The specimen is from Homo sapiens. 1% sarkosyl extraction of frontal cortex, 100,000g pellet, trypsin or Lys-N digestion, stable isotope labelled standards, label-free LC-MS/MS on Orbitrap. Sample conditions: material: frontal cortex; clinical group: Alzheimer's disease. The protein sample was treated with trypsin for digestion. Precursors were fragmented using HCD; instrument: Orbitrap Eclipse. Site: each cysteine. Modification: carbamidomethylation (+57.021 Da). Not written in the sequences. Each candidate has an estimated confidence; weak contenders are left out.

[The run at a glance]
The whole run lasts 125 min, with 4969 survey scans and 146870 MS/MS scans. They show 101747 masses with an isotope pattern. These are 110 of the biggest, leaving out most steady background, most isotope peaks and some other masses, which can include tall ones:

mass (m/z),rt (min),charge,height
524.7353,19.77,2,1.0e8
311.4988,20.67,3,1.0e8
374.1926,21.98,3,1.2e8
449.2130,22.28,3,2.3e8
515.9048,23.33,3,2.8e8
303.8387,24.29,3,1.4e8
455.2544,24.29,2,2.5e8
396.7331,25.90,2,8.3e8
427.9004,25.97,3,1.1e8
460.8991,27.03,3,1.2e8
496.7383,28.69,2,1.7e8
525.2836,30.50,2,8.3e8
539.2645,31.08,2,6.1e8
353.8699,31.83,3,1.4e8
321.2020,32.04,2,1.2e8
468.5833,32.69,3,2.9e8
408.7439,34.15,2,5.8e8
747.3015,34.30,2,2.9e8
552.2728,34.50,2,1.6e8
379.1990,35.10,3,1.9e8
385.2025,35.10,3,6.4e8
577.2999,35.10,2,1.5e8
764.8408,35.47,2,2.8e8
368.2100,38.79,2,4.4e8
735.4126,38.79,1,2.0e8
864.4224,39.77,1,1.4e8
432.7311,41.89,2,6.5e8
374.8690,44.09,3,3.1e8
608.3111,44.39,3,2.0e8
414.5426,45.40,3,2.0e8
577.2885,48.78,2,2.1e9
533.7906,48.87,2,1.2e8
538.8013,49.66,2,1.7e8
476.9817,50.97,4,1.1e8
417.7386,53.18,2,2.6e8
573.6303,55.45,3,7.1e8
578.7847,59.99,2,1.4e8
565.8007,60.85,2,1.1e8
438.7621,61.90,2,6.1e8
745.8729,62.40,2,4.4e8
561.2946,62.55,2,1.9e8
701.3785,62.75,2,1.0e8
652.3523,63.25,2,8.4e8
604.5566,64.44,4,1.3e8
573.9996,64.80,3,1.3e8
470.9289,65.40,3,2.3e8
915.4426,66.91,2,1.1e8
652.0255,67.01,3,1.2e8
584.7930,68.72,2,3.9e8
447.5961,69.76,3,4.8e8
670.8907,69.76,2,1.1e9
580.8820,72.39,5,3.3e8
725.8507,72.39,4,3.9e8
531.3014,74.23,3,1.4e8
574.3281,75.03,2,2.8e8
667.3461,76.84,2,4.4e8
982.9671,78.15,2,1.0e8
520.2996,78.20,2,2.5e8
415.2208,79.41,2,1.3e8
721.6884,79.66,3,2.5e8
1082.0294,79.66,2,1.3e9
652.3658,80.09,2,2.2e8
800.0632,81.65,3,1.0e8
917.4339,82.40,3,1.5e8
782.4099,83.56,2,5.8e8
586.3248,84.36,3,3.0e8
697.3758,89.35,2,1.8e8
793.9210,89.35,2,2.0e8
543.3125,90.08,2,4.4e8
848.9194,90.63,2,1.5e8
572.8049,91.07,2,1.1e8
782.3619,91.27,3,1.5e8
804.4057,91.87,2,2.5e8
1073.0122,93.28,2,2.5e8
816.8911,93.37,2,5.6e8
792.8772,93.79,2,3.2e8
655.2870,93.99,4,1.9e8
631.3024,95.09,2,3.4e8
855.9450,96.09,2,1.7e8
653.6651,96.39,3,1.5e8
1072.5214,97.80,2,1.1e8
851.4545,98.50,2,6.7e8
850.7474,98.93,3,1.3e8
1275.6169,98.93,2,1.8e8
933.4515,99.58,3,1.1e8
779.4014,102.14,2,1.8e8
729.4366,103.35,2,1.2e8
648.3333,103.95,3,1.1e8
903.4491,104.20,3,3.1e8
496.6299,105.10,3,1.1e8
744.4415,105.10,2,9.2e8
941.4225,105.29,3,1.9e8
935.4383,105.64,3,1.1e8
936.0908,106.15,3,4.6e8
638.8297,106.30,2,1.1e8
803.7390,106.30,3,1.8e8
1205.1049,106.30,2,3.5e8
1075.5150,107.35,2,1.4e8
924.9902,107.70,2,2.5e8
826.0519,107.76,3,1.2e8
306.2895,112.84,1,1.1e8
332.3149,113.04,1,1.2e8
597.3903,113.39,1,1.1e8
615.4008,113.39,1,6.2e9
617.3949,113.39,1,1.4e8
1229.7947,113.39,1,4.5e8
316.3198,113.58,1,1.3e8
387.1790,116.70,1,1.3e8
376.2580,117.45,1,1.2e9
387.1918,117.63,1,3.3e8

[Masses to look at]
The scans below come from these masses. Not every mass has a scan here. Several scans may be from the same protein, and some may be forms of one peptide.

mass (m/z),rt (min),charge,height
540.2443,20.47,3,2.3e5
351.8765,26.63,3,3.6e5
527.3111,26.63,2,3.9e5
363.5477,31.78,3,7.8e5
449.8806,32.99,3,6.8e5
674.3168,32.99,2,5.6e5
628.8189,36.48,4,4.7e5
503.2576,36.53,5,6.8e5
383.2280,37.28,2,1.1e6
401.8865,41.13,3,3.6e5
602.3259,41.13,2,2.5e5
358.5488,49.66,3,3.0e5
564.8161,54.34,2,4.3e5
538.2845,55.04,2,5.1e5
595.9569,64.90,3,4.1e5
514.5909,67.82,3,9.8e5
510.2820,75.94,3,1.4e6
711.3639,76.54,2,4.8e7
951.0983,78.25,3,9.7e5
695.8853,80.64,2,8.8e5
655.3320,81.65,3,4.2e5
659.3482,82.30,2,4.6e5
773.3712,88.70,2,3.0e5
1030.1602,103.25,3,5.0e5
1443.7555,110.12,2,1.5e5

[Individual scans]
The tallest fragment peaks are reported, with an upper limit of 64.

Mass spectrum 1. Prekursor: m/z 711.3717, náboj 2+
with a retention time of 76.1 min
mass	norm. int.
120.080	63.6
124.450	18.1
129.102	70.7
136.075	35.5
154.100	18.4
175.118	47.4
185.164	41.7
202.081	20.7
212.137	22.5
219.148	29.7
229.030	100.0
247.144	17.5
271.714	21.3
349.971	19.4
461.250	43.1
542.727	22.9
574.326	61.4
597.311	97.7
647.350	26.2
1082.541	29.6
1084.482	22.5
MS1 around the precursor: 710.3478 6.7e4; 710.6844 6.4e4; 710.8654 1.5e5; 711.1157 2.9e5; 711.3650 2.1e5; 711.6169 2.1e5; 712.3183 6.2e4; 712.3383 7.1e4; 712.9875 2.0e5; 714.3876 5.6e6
Possible sequences: no peptide assigned

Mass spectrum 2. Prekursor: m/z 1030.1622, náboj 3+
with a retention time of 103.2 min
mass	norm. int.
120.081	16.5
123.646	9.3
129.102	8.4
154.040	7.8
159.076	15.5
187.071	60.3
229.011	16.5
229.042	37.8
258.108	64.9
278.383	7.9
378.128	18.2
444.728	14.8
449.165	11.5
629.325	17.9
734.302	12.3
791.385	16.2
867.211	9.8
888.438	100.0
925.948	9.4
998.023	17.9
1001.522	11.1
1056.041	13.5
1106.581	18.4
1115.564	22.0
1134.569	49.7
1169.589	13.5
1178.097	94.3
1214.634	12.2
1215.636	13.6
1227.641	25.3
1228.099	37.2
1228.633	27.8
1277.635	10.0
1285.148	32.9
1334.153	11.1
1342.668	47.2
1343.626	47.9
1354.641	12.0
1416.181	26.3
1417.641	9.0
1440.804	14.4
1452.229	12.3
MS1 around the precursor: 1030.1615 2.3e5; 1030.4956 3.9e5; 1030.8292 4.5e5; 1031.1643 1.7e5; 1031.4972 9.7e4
Possible sequences:
#1 DAAFDDVSGTDEGRPDLLVNLPGELESTR, firm, 99%
Source protein: Ribosomal protein S6 kinase delta-1 (RPS6KC1, Q96S38)
Fragment matches:
Imm-F 120.081
a2 159.076
b2 187.071
b3 258.108
FDD internal 378.128
y8++ 444.728
AFDD internal 449.165
b7 734.302
y7 791.385
y8 888.438
y18++ 998.023
y9 1001.522
y10 1115.564
y21++ 1134.569
y22-NH3++ 1169.589
y22++ 1178.097
y11 1214.634
y11 isotope 1215.636
y23++ 1227.641
y24++ 1285.148
y25-NH3++ 1334.153
y25++ 1342.668
b26-H2O++ 1354.641
y26++ 1416.181
y13 1440.804

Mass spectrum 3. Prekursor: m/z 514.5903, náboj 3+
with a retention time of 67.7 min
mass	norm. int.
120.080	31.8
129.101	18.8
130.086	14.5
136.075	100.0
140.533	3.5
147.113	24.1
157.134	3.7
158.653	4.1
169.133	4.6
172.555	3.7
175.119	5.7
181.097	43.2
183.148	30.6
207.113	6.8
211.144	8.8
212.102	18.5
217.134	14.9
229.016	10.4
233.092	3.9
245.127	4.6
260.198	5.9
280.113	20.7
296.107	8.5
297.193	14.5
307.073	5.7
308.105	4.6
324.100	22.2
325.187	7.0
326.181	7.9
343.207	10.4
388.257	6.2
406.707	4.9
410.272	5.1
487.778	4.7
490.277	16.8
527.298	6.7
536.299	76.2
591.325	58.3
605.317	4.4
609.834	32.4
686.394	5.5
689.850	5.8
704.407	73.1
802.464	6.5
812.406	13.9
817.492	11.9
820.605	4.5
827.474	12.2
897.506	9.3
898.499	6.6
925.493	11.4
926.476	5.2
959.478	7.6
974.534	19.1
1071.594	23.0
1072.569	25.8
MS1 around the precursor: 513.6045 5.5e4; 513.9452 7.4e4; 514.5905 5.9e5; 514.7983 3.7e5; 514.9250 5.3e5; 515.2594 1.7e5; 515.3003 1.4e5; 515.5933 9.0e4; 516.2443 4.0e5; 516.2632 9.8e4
Possible sequences:
#1 YCFPFGRPEGALK, firm, 99%
Source protein: Calcium-dependent secretion activator 1 (CADPS, Q9ULU8) (or a close relative)
Fragment matches:
Imm-F 120.080
y1-H2O 129.101
y1-NH3 130.086
Imm-Y 136.075
y1 147.113
FP-CO internal 217.134
FP internal 245.127
y2 260.198
CF-CO internal 280.113
a2 296.107
CF internal 308.105
b2 324.100
y4 388.257
y9++ 487.778
y10-H2O++ 527.298
y10++ 536.299
y11++ 609.834
y12++ 689.850
y8 827.474
y9 974.534
y10 1071.594
Likely also present: GGPILTFPAR, charge 2, m/z 514.80; its peaks: y1 175.119, b3 212.102, b4 325.187, y3 343.207, y4 490.277, y5 591.325, y6 704.407, y7 817.492

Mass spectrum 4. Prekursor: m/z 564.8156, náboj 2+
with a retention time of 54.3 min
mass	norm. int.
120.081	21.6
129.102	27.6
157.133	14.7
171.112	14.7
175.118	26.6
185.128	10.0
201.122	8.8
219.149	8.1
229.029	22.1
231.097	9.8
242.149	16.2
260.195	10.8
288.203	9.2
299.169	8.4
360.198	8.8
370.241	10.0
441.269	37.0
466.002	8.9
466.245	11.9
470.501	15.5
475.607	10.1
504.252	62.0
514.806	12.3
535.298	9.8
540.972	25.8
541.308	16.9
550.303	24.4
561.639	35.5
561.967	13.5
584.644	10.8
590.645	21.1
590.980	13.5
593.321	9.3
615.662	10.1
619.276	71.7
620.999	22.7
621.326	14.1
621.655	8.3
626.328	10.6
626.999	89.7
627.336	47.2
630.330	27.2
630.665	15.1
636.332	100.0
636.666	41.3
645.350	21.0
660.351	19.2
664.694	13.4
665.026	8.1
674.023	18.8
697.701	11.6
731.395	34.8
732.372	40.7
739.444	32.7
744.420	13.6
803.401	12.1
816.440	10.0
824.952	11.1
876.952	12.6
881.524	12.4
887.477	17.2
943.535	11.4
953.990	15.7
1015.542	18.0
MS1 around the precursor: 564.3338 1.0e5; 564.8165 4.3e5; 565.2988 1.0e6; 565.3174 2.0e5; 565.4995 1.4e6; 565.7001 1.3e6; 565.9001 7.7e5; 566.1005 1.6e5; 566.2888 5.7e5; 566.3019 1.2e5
Possible sequences:
#1 LGAGVAGVEDIK, good, 90%
Source protein: Ribosomal protein S6 kinase delta-1 (RPS6KC1, Q96S38)
Fragment matches:
y1-H2O 129.102
b2 171.112
b3 242.149
y2 260.195
b4 299.169
y6 660.351
y7 731.395
y9 887.477
y11 1015.542

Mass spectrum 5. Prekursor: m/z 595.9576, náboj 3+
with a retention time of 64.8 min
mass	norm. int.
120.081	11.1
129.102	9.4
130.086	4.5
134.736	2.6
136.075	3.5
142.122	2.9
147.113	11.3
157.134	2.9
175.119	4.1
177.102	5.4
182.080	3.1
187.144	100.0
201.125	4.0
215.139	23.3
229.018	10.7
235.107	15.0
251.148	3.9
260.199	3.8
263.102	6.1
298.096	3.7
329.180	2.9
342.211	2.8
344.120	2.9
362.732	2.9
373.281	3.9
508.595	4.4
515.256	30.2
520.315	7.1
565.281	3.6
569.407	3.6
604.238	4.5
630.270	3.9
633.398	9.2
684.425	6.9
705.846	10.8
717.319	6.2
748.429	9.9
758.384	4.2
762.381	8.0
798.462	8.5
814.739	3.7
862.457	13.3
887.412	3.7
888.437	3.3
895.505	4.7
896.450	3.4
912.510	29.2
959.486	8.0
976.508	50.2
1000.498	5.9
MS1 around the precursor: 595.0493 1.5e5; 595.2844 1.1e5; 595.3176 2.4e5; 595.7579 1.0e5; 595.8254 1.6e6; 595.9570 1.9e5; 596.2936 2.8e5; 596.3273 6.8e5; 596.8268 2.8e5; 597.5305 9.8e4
Possible sequences:
#1 DFICHLLEKDPNER, firm, 99%
Source protein: Calcium/calmodulin-dependent protein kinase type 1G (CAMK1G, Q96NX5)
Fragment matches:
Imm-F 120.081
y1 175.119
a2 235.107
b2 263.102
y12+++ 508.595
y4 515.256
y11++ 705.846
y6 758.384
y12++ 762.381
y7 887.412
y8 1000.498
Likely also present: TLNNDIM(+15.99)LIK, charge 2, m/z 595.82; its peaks: y1 147.113, b2 215.139, y2 260.199, b3 329.180, y3 373.281, y4 520.315, y5 633.398, y6 748.429, y8 976.508

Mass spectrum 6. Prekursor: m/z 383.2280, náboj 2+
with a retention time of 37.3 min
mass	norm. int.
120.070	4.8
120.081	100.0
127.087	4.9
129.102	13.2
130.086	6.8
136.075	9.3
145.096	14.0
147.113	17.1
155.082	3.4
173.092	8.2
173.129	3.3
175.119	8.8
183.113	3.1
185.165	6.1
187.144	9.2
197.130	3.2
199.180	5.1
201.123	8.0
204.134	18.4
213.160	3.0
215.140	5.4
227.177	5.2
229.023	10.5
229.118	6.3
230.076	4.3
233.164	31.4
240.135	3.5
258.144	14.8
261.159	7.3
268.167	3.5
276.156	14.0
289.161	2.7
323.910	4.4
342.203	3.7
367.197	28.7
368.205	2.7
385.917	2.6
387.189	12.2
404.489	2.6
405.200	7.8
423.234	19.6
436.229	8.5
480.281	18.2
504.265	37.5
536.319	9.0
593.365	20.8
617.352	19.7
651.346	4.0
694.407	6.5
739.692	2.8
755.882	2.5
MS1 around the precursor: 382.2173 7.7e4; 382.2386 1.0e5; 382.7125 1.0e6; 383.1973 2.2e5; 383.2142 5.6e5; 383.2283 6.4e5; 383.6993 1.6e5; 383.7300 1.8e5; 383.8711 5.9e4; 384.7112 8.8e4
Possible sequences:
#1 ATLLYGK, firm, 99%
Source protein: Small G protein signaling modulator 1 (SGSM1, Q2NKQ1)
Fragment matches:
y1-H2O 129.102
y1-NH3 130.086
Imm-Y 136.075
a2 145.096
y1 147.113
b2-H2O 155.082
b2 173.092
y2 204.134
b3-H2O 268.167
y3 367.197
y4 480.281
y5 593.365
y6 694.407

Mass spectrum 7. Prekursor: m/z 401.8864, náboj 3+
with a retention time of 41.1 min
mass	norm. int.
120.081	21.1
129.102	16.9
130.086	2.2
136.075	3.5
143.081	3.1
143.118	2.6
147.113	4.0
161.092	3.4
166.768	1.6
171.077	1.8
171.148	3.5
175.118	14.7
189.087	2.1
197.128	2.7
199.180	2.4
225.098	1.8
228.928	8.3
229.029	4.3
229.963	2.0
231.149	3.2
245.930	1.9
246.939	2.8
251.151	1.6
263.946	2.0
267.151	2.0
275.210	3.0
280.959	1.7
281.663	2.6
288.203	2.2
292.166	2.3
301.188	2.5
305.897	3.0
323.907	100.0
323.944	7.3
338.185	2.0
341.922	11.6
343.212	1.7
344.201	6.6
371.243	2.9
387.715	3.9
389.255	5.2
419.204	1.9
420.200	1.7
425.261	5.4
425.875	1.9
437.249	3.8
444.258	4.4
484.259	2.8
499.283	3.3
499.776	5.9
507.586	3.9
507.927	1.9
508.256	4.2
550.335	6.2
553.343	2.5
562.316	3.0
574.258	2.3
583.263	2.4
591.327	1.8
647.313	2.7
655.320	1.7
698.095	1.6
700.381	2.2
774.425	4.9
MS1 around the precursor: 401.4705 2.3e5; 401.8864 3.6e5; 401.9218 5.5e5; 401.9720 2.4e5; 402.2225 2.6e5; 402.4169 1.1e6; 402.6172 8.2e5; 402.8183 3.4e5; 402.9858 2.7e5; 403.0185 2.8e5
Possible sequences:
#1 STQLSHLVYR, firm, 99%
Source protein: Spermatogenesis-associated protein 2 (SPATA2, Q9UM82)
Fragment matches:
Imm-Y 136.075
a2 161.092
b2-H2O 171.077
y1 175.118
b2 189.087
y2 338.185
y5++ 344.201
y6++ 387.715
y3 437.249
y7++ 444.258
y8-H2O++ 499.283
y8-NH3++ 499.776
y4 550.335
y6 774.425

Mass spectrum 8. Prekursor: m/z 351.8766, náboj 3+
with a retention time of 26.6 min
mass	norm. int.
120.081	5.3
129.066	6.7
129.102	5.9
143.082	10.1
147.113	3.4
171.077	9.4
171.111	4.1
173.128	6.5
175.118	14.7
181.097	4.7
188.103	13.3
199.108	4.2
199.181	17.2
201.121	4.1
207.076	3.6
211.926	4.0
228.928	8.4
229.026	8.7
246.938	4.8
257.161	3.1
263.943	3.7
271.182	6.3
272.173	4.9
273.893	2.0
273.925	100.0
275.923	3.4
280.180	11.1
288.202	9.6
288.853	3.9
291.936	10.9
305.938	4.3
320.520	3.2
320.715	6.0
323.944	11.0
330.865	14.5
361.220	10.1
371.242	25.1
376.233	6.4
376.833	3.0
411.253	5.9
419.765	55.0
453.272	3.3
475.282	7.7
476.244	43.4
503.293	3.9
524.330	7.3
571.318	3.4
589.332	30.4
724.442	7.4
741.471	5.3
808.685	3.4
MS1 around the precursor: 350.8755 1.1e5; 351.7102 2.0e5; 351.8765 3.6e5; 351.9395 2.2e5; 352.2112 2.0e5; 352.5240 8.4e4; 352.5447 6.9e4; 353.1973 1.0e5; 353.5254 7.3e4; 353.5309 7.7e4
Possible sequences:
#1 NTPTVLRPR, firm, 99%
Source protein: Small G protein signaling modulator 1 (SGSM1, Q2NKQ1)
Fragment matches:
y1 175.118
a2 188.103
y4++ 271.182
y2 272.173
y7+++ 280.180
y5++ 320.715
y6++ 371.242
y3-NH3 411.253
y7++ 419.765
y4-NH3 524.330
y6-NH3 724.442
y6 741.471

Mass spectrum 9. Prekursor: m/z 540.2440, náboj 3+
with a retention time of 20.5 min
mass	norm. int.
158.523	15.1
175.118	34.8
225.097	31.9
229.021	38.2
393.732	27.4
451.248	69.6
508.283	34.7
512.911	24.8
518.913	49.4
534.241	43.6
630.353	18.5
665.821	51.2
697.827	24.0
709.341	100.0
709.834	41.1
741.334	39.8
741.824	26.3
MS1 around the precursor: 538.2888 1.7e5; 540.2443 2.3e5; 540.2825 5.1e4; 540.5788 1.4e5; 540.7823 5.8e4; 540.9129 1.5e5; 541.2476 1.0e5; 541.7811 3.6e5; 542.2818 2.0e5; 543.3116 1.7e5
Possible sequences:
#1 HSSGSM(+15.99)DDRPSLSAR, good, 90%
Source protein: Small G protein signaling modulator 1 (SGSM1, Q2NKQ1)
Fragment matches:
y1 175.118
b2 225.097
y7++ 393.732
y8++ 451.248
p-CH4SO+++ 518.913
p-H2O+++ 534.241
y6 630.353
y13-CH4SO++ 665.821
y13++ 697.827
y14++ 741.334

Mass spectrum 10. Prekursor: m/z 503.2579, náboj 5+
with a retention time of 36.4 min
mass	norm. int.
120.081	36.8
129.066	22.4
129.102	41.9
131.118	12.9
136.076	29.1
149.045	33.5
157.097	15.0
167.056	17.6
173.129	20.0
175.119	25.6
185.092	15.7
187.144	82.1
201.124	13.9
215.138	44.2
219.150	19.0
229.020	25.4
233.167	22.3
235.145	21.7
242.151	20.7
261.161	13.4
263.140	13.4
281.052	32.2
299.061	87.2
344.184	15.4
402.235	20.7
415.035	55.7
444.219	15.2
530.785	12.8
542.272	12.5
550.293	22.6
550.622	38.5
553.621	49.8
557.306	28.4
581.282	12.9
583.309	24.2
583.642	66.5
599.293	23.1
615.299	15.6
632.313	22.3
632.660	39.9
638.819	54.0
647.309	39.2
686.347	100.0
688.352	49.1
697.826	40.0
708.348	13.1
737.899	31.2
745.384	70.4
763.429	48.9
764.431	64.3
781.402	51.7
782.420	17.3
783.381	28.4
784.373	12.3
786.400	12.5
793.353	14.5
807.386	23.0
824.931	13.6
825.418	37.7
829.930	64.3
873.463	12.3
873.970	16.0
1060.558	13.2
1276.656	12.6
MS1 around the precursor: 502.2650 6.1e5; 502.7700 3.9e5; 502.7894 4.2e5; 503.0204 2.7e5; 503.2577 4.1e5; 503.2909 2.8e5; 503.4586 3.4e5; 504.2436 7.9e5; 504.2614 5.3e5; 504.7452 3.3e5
Possible sequences:
#1 AGGGRPSSPSPSVVSEKEKEELER, good, 90%
Source protein: Calcium-dependent secretion activator 1 (CADPS, Q9ULU8)
Fragment matches:
b2 129.066
y1 175.119
y8++ 530.785
y14+++ 553.621
y10++ 638.819
y11++ 688.352
y12++ 737.899
y13++ 781.402
y6-NH3 786.400
y14++ 829.930
y15++ 873.463
y15++ isotope 873.970
y8 1060.558
y10 1276.656

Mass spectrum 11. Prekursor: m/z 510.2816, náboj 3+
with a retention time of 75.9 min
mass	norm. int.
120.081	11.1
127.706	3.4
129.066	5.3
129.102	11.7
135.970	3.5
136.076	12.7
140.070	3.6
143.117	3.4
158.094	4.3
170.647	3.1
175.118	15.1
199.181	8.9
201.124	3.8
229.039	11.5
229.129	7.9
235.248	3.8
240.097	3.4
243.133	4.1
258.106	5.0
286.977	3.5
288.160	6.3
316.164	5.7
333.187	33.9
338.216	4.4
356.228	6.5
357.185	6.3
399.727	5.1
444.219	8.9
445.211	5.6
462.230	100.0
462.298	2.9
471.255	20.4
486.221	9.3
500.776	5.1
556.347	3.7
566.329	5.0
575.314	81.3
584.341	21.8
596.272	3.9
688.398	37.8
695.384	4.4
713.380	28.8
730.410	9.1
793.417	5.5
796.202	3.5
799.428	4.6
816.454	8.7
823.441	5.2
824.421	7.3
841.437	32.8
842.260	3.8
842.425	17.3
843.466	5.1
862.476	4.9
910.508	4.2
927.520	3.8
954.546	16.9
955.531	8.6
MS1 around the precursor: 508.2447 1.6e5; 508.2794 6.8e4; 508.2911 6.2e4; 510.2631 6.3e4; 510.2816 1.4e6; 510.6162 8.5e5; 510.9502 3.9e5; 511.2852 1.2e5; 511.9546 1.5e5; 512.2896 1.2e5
Possible sequences:
#1 KVQDLEQLIESAR, firm, 99%
Source protein: Small G protein signaling modulator 1 (SGSM1, Q2NKQ1)
Fragment matches:
y1-NH3 158.094
y1 175.118
y2-NH3 229.129
EQ-H2O internal 240.097
LE internal 243.133
EQ internal 258.106
y5++ 288.160
y3-NH3 316.164
y3 333.187
b3-H2O 338.216
b3 356.228
y7-H2O++ 399.727
y4-H2O 444.219
y4 462.230
b4 471.255
QDLE internal 486.221
a5 556.347
b5-H2O 566.329
y5 575.314
b5 584.341
y6 688.398
b6 713.380
y7-NH3 799.428
y7 816.454
b7 841.437

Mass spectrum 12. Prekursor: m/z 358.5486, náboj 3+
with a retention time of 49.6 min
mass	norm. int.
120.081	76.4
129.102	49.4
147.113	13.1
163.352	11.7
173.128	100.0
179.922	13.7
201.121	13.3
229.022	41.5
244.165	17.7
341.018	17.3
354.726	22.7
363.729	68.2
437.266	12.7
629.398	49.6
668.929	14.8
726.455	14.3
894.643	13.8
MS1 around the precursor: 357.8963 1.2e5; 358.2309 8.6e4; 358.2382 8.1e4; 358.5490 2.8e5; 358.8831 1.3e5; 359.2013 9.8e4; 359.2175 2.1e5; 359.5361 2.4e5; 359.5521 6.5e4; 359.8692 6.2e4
Possible sequences:
#1 SLFPGSLKPK, firm, 99%
Source protein: Ribosomal protein S6 kinase delta-1 (RPS6KC1, Q96S38)
Fragment matches:
Imm-F 120.081
y1-H2O 129.102
y1 147.113
a2 173.128
b2 201.121
y2 244.165
y7-H2O++ 354.726
y7++ 363.729
y8++ 437.266
y6 629.398
y7 726.455

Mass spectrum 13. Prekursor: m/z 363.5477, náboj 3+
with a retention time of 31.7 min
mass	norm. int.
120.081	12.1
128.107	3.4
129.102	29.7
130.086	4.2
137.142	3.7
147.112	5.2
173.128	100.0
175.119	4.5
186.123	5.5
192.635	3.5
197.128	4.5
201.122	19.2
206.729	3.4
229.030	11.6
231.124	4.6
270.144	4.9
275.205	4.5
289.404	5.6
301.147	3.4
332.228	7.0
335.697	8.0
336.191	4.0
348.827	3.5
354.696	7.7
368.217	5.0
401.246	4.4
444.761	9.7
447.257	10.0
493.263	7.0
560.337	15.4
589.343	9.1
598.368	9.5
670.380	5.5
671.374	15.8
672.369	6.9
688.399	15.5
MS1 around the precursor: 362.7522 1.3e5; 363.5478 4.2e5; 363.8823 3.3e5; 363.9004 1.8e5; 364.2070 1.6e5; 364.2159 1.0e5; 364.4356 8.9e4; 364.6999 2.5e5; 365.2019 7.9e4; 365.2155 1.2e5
Possible sequences:
#1 TVSLQIDGKK, firm, 99%
Source protein: GTP-binding protein Di-Ras2 (DIRAS2, Q96HU8)
Fragment matches:
y1-H2O 129.102
y1-NH3 130.086
y1 147.112
a2 173.128
GK internal 186.123
b2 201.122
b3-H2O 270.144
y2 275.205
DGK internal 301.147
y3 332.228
y6-H2O++ 335.697
y6-NH3++ 336.191
b4 401.246
y8++ 444.761
y4 447.257
y5 560.337
y6-H2O 670.380
y6-NH3 671.374
y6 688.399

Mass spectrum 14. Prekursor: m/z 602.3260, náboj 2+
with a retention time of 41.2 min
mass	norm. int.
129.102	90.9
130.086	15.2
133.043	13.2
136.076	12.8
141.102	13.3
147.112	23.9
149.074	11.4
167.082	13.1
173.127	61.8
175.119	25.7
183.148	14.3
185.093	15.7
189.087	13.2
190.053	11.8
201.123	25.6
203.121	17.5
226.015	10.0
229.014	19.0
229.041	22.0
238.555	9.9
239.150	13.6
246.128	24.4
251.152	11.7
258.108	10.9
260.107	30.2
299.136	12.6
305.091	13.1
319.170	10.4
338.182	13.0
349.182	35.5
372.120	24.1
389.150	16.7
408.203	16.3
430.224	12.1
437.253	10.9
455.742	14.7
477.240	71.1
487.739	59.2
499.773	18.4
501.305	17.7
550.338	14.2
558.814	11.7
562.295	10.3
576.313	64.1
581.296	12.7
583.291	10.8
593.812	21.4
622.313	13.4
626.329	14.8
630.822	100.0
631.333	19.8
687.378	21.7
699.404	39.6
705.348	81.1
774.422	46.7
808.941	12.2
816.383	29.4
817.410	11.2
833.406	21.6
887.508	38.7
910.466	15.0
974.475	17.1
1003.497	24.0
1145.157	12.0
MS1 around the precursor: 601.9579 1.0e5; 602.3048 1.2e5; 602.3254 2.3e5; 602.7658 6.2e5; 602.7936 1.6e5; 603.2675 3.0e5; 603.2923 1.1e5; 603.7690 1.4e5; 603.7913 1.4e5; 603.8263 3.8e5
Same neutral mass as scan 7, at another charge and at about the same time. Shared peaks include scan 7's b2, y1, y2, y3, y4 and y6.
Possible sequences:
#1 STQLSHLVYR, firm, 99%
Source protein: Spermatogenesis-associated protein 2 (SPATA2, Q9UM82)
Fragment matches:
Imm-Y 136.076
y1 175.119
b2 189.087
b3-H2O 299.136
y2 338.182
b4 430.224
y3 437.253
y8-NH3++ 499.773
y4 550.338
y9++ 558.814
p-NH3++ 593.812
y6 774.422
y7 887.508

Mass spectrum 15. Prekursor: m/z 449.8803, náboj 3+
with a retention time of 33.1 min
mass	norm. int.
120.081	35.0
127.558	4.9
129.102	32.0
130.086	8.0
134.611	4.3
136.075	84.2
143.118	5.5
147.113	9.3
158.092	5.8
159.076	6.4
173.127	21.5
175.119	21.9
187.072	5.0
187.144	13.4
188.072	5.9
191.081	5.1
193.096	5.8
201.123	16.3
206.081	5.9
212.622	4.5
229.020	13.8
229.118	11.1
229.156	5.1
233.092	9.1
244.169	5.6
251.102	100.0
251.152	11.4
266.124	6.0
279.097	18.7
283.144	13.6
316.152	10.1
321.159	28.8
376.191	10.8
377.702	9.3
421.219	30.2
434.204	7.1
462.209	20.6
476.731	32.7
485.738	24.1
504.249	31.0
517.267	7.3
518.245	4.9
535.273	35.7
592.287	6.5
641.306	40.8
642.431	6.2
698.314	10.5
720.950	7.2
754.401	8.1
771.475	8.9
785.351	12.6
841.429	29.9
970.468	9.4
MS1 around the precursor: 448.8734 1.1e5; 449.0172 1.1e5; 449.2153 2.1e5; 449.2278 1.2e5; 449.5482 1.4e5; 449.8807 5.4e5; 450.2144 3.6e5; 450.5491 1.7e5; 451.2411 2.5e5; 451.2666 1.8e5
Possible sequences:
#1 DYVESLHQNSR, firm, 99%
Source protein: Small G protein signaling modulator 1 (SGSM1, Q2NKQ1)
Fragment matches:
Imm-Y 136.075
y1-NH3 158.092
SL-CO internal 173.127
y1 175.119
SL internal 201.123
VE internal 229.118
a2 251.102
LH internal 251.152
HQ internal 266.124
b2 279.097
VES internal 316.152
y5++ 321.159
y3 376.191
y6++ 377.702
y7++ 421.219
y8-H2O++ 476.731
y8++ 485.738
y4 504.249
y9++ 535.273
y5 641.306
y6 754.401
y7 841.429
y8 970.468

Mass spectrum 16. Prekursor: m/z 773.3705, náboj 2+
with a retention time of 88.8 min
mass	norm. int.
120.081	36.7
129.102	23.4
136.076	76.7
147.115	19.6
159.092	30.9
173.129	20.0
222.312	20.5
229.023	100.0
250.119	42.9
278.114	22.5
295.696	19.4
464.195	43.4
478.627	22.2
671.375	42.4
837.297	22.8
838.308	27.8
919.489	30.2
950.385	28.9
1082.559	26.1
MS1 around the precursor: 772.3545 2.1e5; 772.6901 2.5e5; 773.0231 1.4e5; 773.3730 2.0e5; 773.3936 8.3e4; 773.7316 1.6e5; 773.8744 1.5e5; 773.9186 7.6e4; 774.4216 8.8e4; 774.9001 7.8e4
Possible sequences:
#1 NYWYFTPANLEK, good, 90%
Source protein: Small G protein signaling modulator 1 (SGSM1, Q2NKQ1)
Fragment matches:
Imm-F 120.081
y1-H2O 129.102
Imm-Y 136.076
y1 147.115
Imm-W 159.092
a2 250.119
b2 278.114
b3 464.195
y6 671.375
y8 919.489
y9 1082.559

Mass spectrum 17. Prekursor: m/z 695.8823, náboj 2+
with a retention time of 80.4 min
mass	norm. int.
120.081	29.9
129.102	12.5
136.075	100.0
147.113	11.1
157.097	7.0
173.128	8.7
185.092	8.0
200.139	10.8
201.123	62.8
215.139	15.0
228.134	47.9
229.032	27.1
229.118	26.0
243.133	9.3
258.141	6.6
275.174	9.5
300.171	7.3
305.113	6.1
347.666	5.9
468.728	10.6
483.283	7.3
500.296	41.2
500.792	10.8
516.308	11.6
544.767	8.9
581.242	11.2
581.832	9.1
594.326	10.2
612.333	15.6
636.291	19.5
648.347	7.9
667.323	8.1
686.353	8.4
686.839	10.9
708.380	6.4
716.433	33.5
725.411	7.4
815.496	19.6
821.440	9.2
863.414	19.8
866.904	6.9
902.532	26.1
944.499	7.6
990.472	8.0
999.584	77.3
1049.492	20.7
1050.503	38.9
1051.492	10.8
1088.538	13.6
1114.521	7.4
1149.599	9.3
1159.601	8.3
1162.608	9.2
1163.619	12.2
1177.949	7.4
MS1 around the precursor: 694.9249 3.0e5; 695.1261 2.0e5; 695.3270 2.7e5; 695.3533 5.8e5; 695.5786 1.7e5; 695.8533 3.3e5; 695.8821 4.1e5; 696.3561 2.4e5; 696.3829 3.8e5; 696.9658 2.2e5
Possible sequences:
#1 DIYPSVSLQIQK, firm, 99%
Source protein: Calcium/calmodulin-dependent protein kinase type 1G (CAMK1G, Q96NX5)
Fragment matches:
y1-H2O 129.102
Imm-Y 136.075
y1 147.113
PS-CO internal 157.097
PS internal 185.092
a2 201.123
b2 229.118
y2-NH3 258.141
y2 275.174
y9++ 500.296
y4 516.308
y10++ 581.832
PSVSLQ internal 612.333
y6 716.433
y7 815.496
y8 902.532
y9 999.584

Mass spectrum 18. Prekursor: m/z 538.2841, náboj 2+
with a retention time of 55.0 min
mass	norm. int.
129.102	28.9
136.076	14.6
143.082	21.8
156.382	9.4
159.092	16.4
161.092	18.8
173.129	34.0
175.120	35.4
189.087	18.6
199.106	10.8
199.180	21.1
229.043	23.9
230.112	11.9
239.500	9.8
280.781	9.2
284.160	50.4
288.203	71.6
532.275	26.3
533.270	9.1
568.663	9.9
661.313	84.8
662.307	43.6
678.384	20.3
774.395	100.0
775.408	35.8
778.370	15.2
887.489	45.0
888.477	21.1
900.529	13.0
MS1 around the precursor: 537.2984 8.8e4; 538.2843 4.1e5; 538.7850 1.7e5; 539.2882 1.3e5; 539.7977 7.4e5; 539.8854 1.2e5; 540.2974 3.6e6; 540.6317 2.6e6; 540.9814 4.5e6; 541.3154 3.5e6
Possible sequences:
#1 STLLEEDIR, firm, 99%
Source protein: Spermatogenesis-associated protein 2 (SPATA2, Q9UM82)
Fragment matches:
a2 161.092
y1 175.120
b2 189.087
b3-H2O 284.160
y2 288.203
y4 532.275
y5 661.313
y6 774.395
y7 887.489

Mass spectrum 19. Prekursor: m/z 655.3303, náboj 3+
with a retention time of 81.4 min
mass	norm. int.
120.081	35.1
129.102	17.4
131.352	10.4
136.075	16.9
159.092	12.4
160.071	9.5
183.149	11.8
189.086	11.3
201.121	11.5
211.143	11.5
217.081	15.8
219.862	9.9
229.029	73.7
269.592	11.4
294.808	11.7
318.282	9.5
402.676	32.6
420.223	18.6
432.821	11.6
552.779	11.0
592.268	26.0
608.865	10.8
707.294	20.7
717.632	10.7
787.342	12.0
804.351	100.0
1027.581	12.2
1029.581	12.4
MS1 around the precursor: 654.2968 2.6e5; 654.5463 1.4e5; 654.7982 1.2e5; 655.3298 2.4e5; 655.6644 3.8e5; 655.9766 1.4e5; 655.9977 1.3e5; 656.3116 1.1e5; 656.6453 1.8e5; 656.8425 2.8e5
Possible sequences:
#1 SEPLKPFFTLPDGDSASR, good, 90%
Source protein: Ribosomal protein S6 kinase delta-1 (RPS6KC1, Q96S38)
Fragment matches:
Imm-F 120.081
PL-CO internal 183.149
a2 189.086
PL internal 211.143
b2 217.081
y8++ 402.676
y4 420.223
y6 592.268
y7 707.294
y8 804.351

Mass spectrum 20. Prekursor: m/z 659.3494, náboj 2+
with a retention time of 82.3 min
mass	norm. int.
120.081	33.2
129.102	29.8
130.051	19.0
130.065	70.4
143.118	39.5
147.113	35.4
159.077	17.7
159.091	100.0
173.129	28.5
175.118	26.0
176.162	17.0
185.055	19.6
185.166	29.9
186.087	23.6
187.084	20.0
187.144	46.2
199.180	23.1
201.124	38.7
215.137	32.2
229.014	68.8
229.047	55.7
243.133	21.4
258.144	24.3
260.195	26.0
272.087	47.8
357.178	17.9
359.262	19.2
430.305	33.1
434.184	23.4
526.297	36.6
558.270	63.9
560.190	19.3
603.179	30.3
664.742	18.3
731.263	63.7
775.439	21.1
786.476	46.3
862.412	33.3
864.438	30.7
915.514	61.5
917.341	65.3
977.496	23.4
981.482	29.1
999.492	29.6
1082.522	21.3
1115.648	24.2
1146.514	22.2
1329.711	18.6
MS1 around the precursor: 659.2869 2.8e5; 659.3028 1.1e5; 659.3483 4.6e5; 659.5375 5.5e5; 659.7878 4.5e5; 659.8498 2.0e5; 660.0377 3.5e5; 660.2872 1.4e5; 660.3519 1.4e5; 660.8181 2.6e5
Possible sequences:
#1 DSSLENEIAVLK, firm, 99%
Source protein: Calcium/calmodulin-dependent protein kinase type 1G (CAMK1G, Q96NX5)
Fragment matches:
y1-H2O 129.102
y1 147.113
b2-H2O 185.055
y2 260.195
b3-H2O 272.087
y3 359.262
y4 430.305
y7 786.476
y8 915.514
y10 1115.648
Likely also present: KPDCDDWESGLNAM(+15.99)ECALHLEK, charge 4, m/z 659.29; its peaks: y4 526.297, b6 731.263, b7 917.341, y8 999.492

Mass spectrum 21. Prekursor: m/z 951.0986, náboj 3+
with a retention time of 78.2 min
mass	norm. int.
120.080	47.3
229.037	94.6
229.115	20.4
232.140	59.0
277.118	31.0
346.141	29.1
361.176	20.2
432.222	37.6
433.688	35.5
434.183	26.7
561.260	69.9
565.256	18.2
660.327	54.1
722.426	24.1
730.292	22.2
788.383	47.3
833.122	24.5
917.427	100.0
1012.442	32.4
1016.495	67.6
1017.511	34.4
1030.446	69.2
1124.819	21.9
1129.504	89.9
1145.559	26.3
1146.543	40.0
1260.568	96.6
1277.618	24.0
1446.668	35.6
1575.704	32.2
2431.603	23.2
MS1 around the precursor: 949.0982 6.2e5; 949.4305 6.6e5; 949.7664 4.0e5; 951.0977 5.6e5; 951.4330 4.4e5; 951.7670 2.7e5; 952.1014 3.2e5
Possible sequences:
#1 LHSDSSSSTQVFESVDEVEQVEAEGR, firm, 99%
Source protein: Small G protein signaling modulator 1 (SGSM1, Q2NKQ1)
Fragment matches:
Imm-F 120.080
EV internal 229.115
y2 232.140
FE internal 277.118
y3 361.176
y4 432.222
y5 561.260
b11++ 565.256
y6 660.327
y7 788.383
y8 917.427
b10-H2O 1012.442
y9 1016.495
b10 1030.446
b11 1129.504
y10 1145.559
y11 1260.568
y13 1446.668
y14 1575.704

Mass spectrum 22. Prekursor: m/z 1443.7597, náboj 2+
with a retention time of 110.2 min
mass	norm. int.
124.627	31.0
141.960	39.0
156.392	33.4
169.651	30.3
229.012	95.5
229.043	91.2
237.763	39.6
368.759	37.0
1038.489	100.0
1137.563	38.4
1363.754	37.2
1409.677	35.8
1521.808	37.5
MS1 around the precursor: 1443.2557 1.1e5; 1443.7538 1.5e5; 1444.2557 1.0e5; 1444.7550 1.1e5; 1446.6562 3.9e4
Possible sequences:
#1 EALLMDPVDGPILASLLVGPCALEYTK isolated at M+1, tentative, 60%
Source protein: Small G protein signaling modulator 1 (SGSM1, Q2NKQ1), if the peptide is right
Fragment matches:
y9 1038.489
y10 1137.563
y12 1363.754
y14 1521.808

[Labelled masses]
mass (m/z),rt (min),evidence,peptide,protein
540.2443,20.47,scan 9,HSSGSM(+15.99)DDRPSLSAR,SGSM1
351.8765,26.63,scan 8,NTPTVLRPR,SGSM1
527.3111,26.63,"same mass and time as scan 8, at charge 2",NTPTVLRPR,SGSM1
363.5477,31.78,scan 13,TVSLQIDGKK,DIRAS2
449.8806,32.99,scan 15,DYVESLHQNSR,SGSM1
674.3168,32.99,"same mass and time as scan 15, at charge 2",DYVESLHQNSR,SGSM1
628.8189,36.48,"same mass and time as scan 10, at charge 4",AGGGRPSSPSPSVVSEKEKEELER,CADPS
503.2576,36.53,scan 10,AGGGRPSSPSPSVVSEKEKEELER,CADPS
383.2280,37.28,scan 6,ATLLYGK,SGSM1
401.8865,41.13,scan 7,STQLSHLVYR,SPATA2
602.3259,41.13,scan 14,STQLSHLVYR,SPATA2
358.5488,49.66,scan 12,SLFPGSLKPK,RPS6KC1
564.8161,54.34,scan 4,LGAGVAGVEDIK,RPS6KC1
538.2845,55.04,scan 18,STLLEEDIR,SPATA2
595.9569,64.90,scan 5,DFICHLLEKDPNER,CAMK1G
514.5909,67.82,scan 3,YCFPFGRPEGALK,CADPS (or a close relative)
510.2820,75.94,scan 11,KVQDLEQLIESAR,SGSM1
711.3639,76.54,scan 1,unlabelled,-
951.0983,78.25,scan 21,LHSDSSSSTQVFESVDEVEQVEAEGR,SGSM1
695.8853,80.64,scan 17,DIYPSVSLQIQK,CAMK1G
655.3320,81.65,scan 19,SEPLKPFFTLPDGDSASR,RPS6KC1
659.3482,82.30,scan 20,DSSLENEIAVLK,CAMK1G
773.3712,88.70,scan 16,NYWYFTPANLEK,SGSM1
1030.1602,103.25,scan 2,DAAFDDVSGTDEGRPDLLVNLPGELESTR,RPS6KC1
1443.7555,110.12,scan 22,EALLMDPVDGPILASLLVGPCALEYTK isolated at M+1 (uncertain),"SGSM1, if the peptide is right"

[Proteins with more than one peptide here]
- Scans 2, 4, 12 and 19: 4 peptides of Ribosomal protein S6 kinase delta-1 (RPS6KC1, Q96S38). These scans cover residues 224-233, 626-643, 675-703 and 1040-1051 of its 1066 residues.
- Scans 3 and 10: 2 peptides of Calcium-dependent secretion activator 1 (CADPS, Q9ULU8). These scans cover residues 84-107 and 799-811 of its 1353 residues. 1 of the peptides could also come from a close relative.
- Scans 5, 17 and 20: 3 peptides of Calcium/calmodulin-dependent protein kinase type 1G (CAMK1G, Q96NX5). These scans cover residues 62-73, 252-265 and 286-297 of its 476 residues.
- Scans 6, 8, 9, 11, 15, 16 and 21: 7 peptides of Small G protein signaling modulator 1 (SGSM1, Q2NKQ1). These scans cover residues 90-102, 228-260, 720-745, 799-807 and 949-960 of its 1148 residues. Scan 22 may belong here too.
- Scans 7, 14 and 18: 2 peptides of Spermatogenesis-associated protein 2 (SPATA2, Q9UM82). These scans cover residues 124-132 and 511-520 of its 520 residues.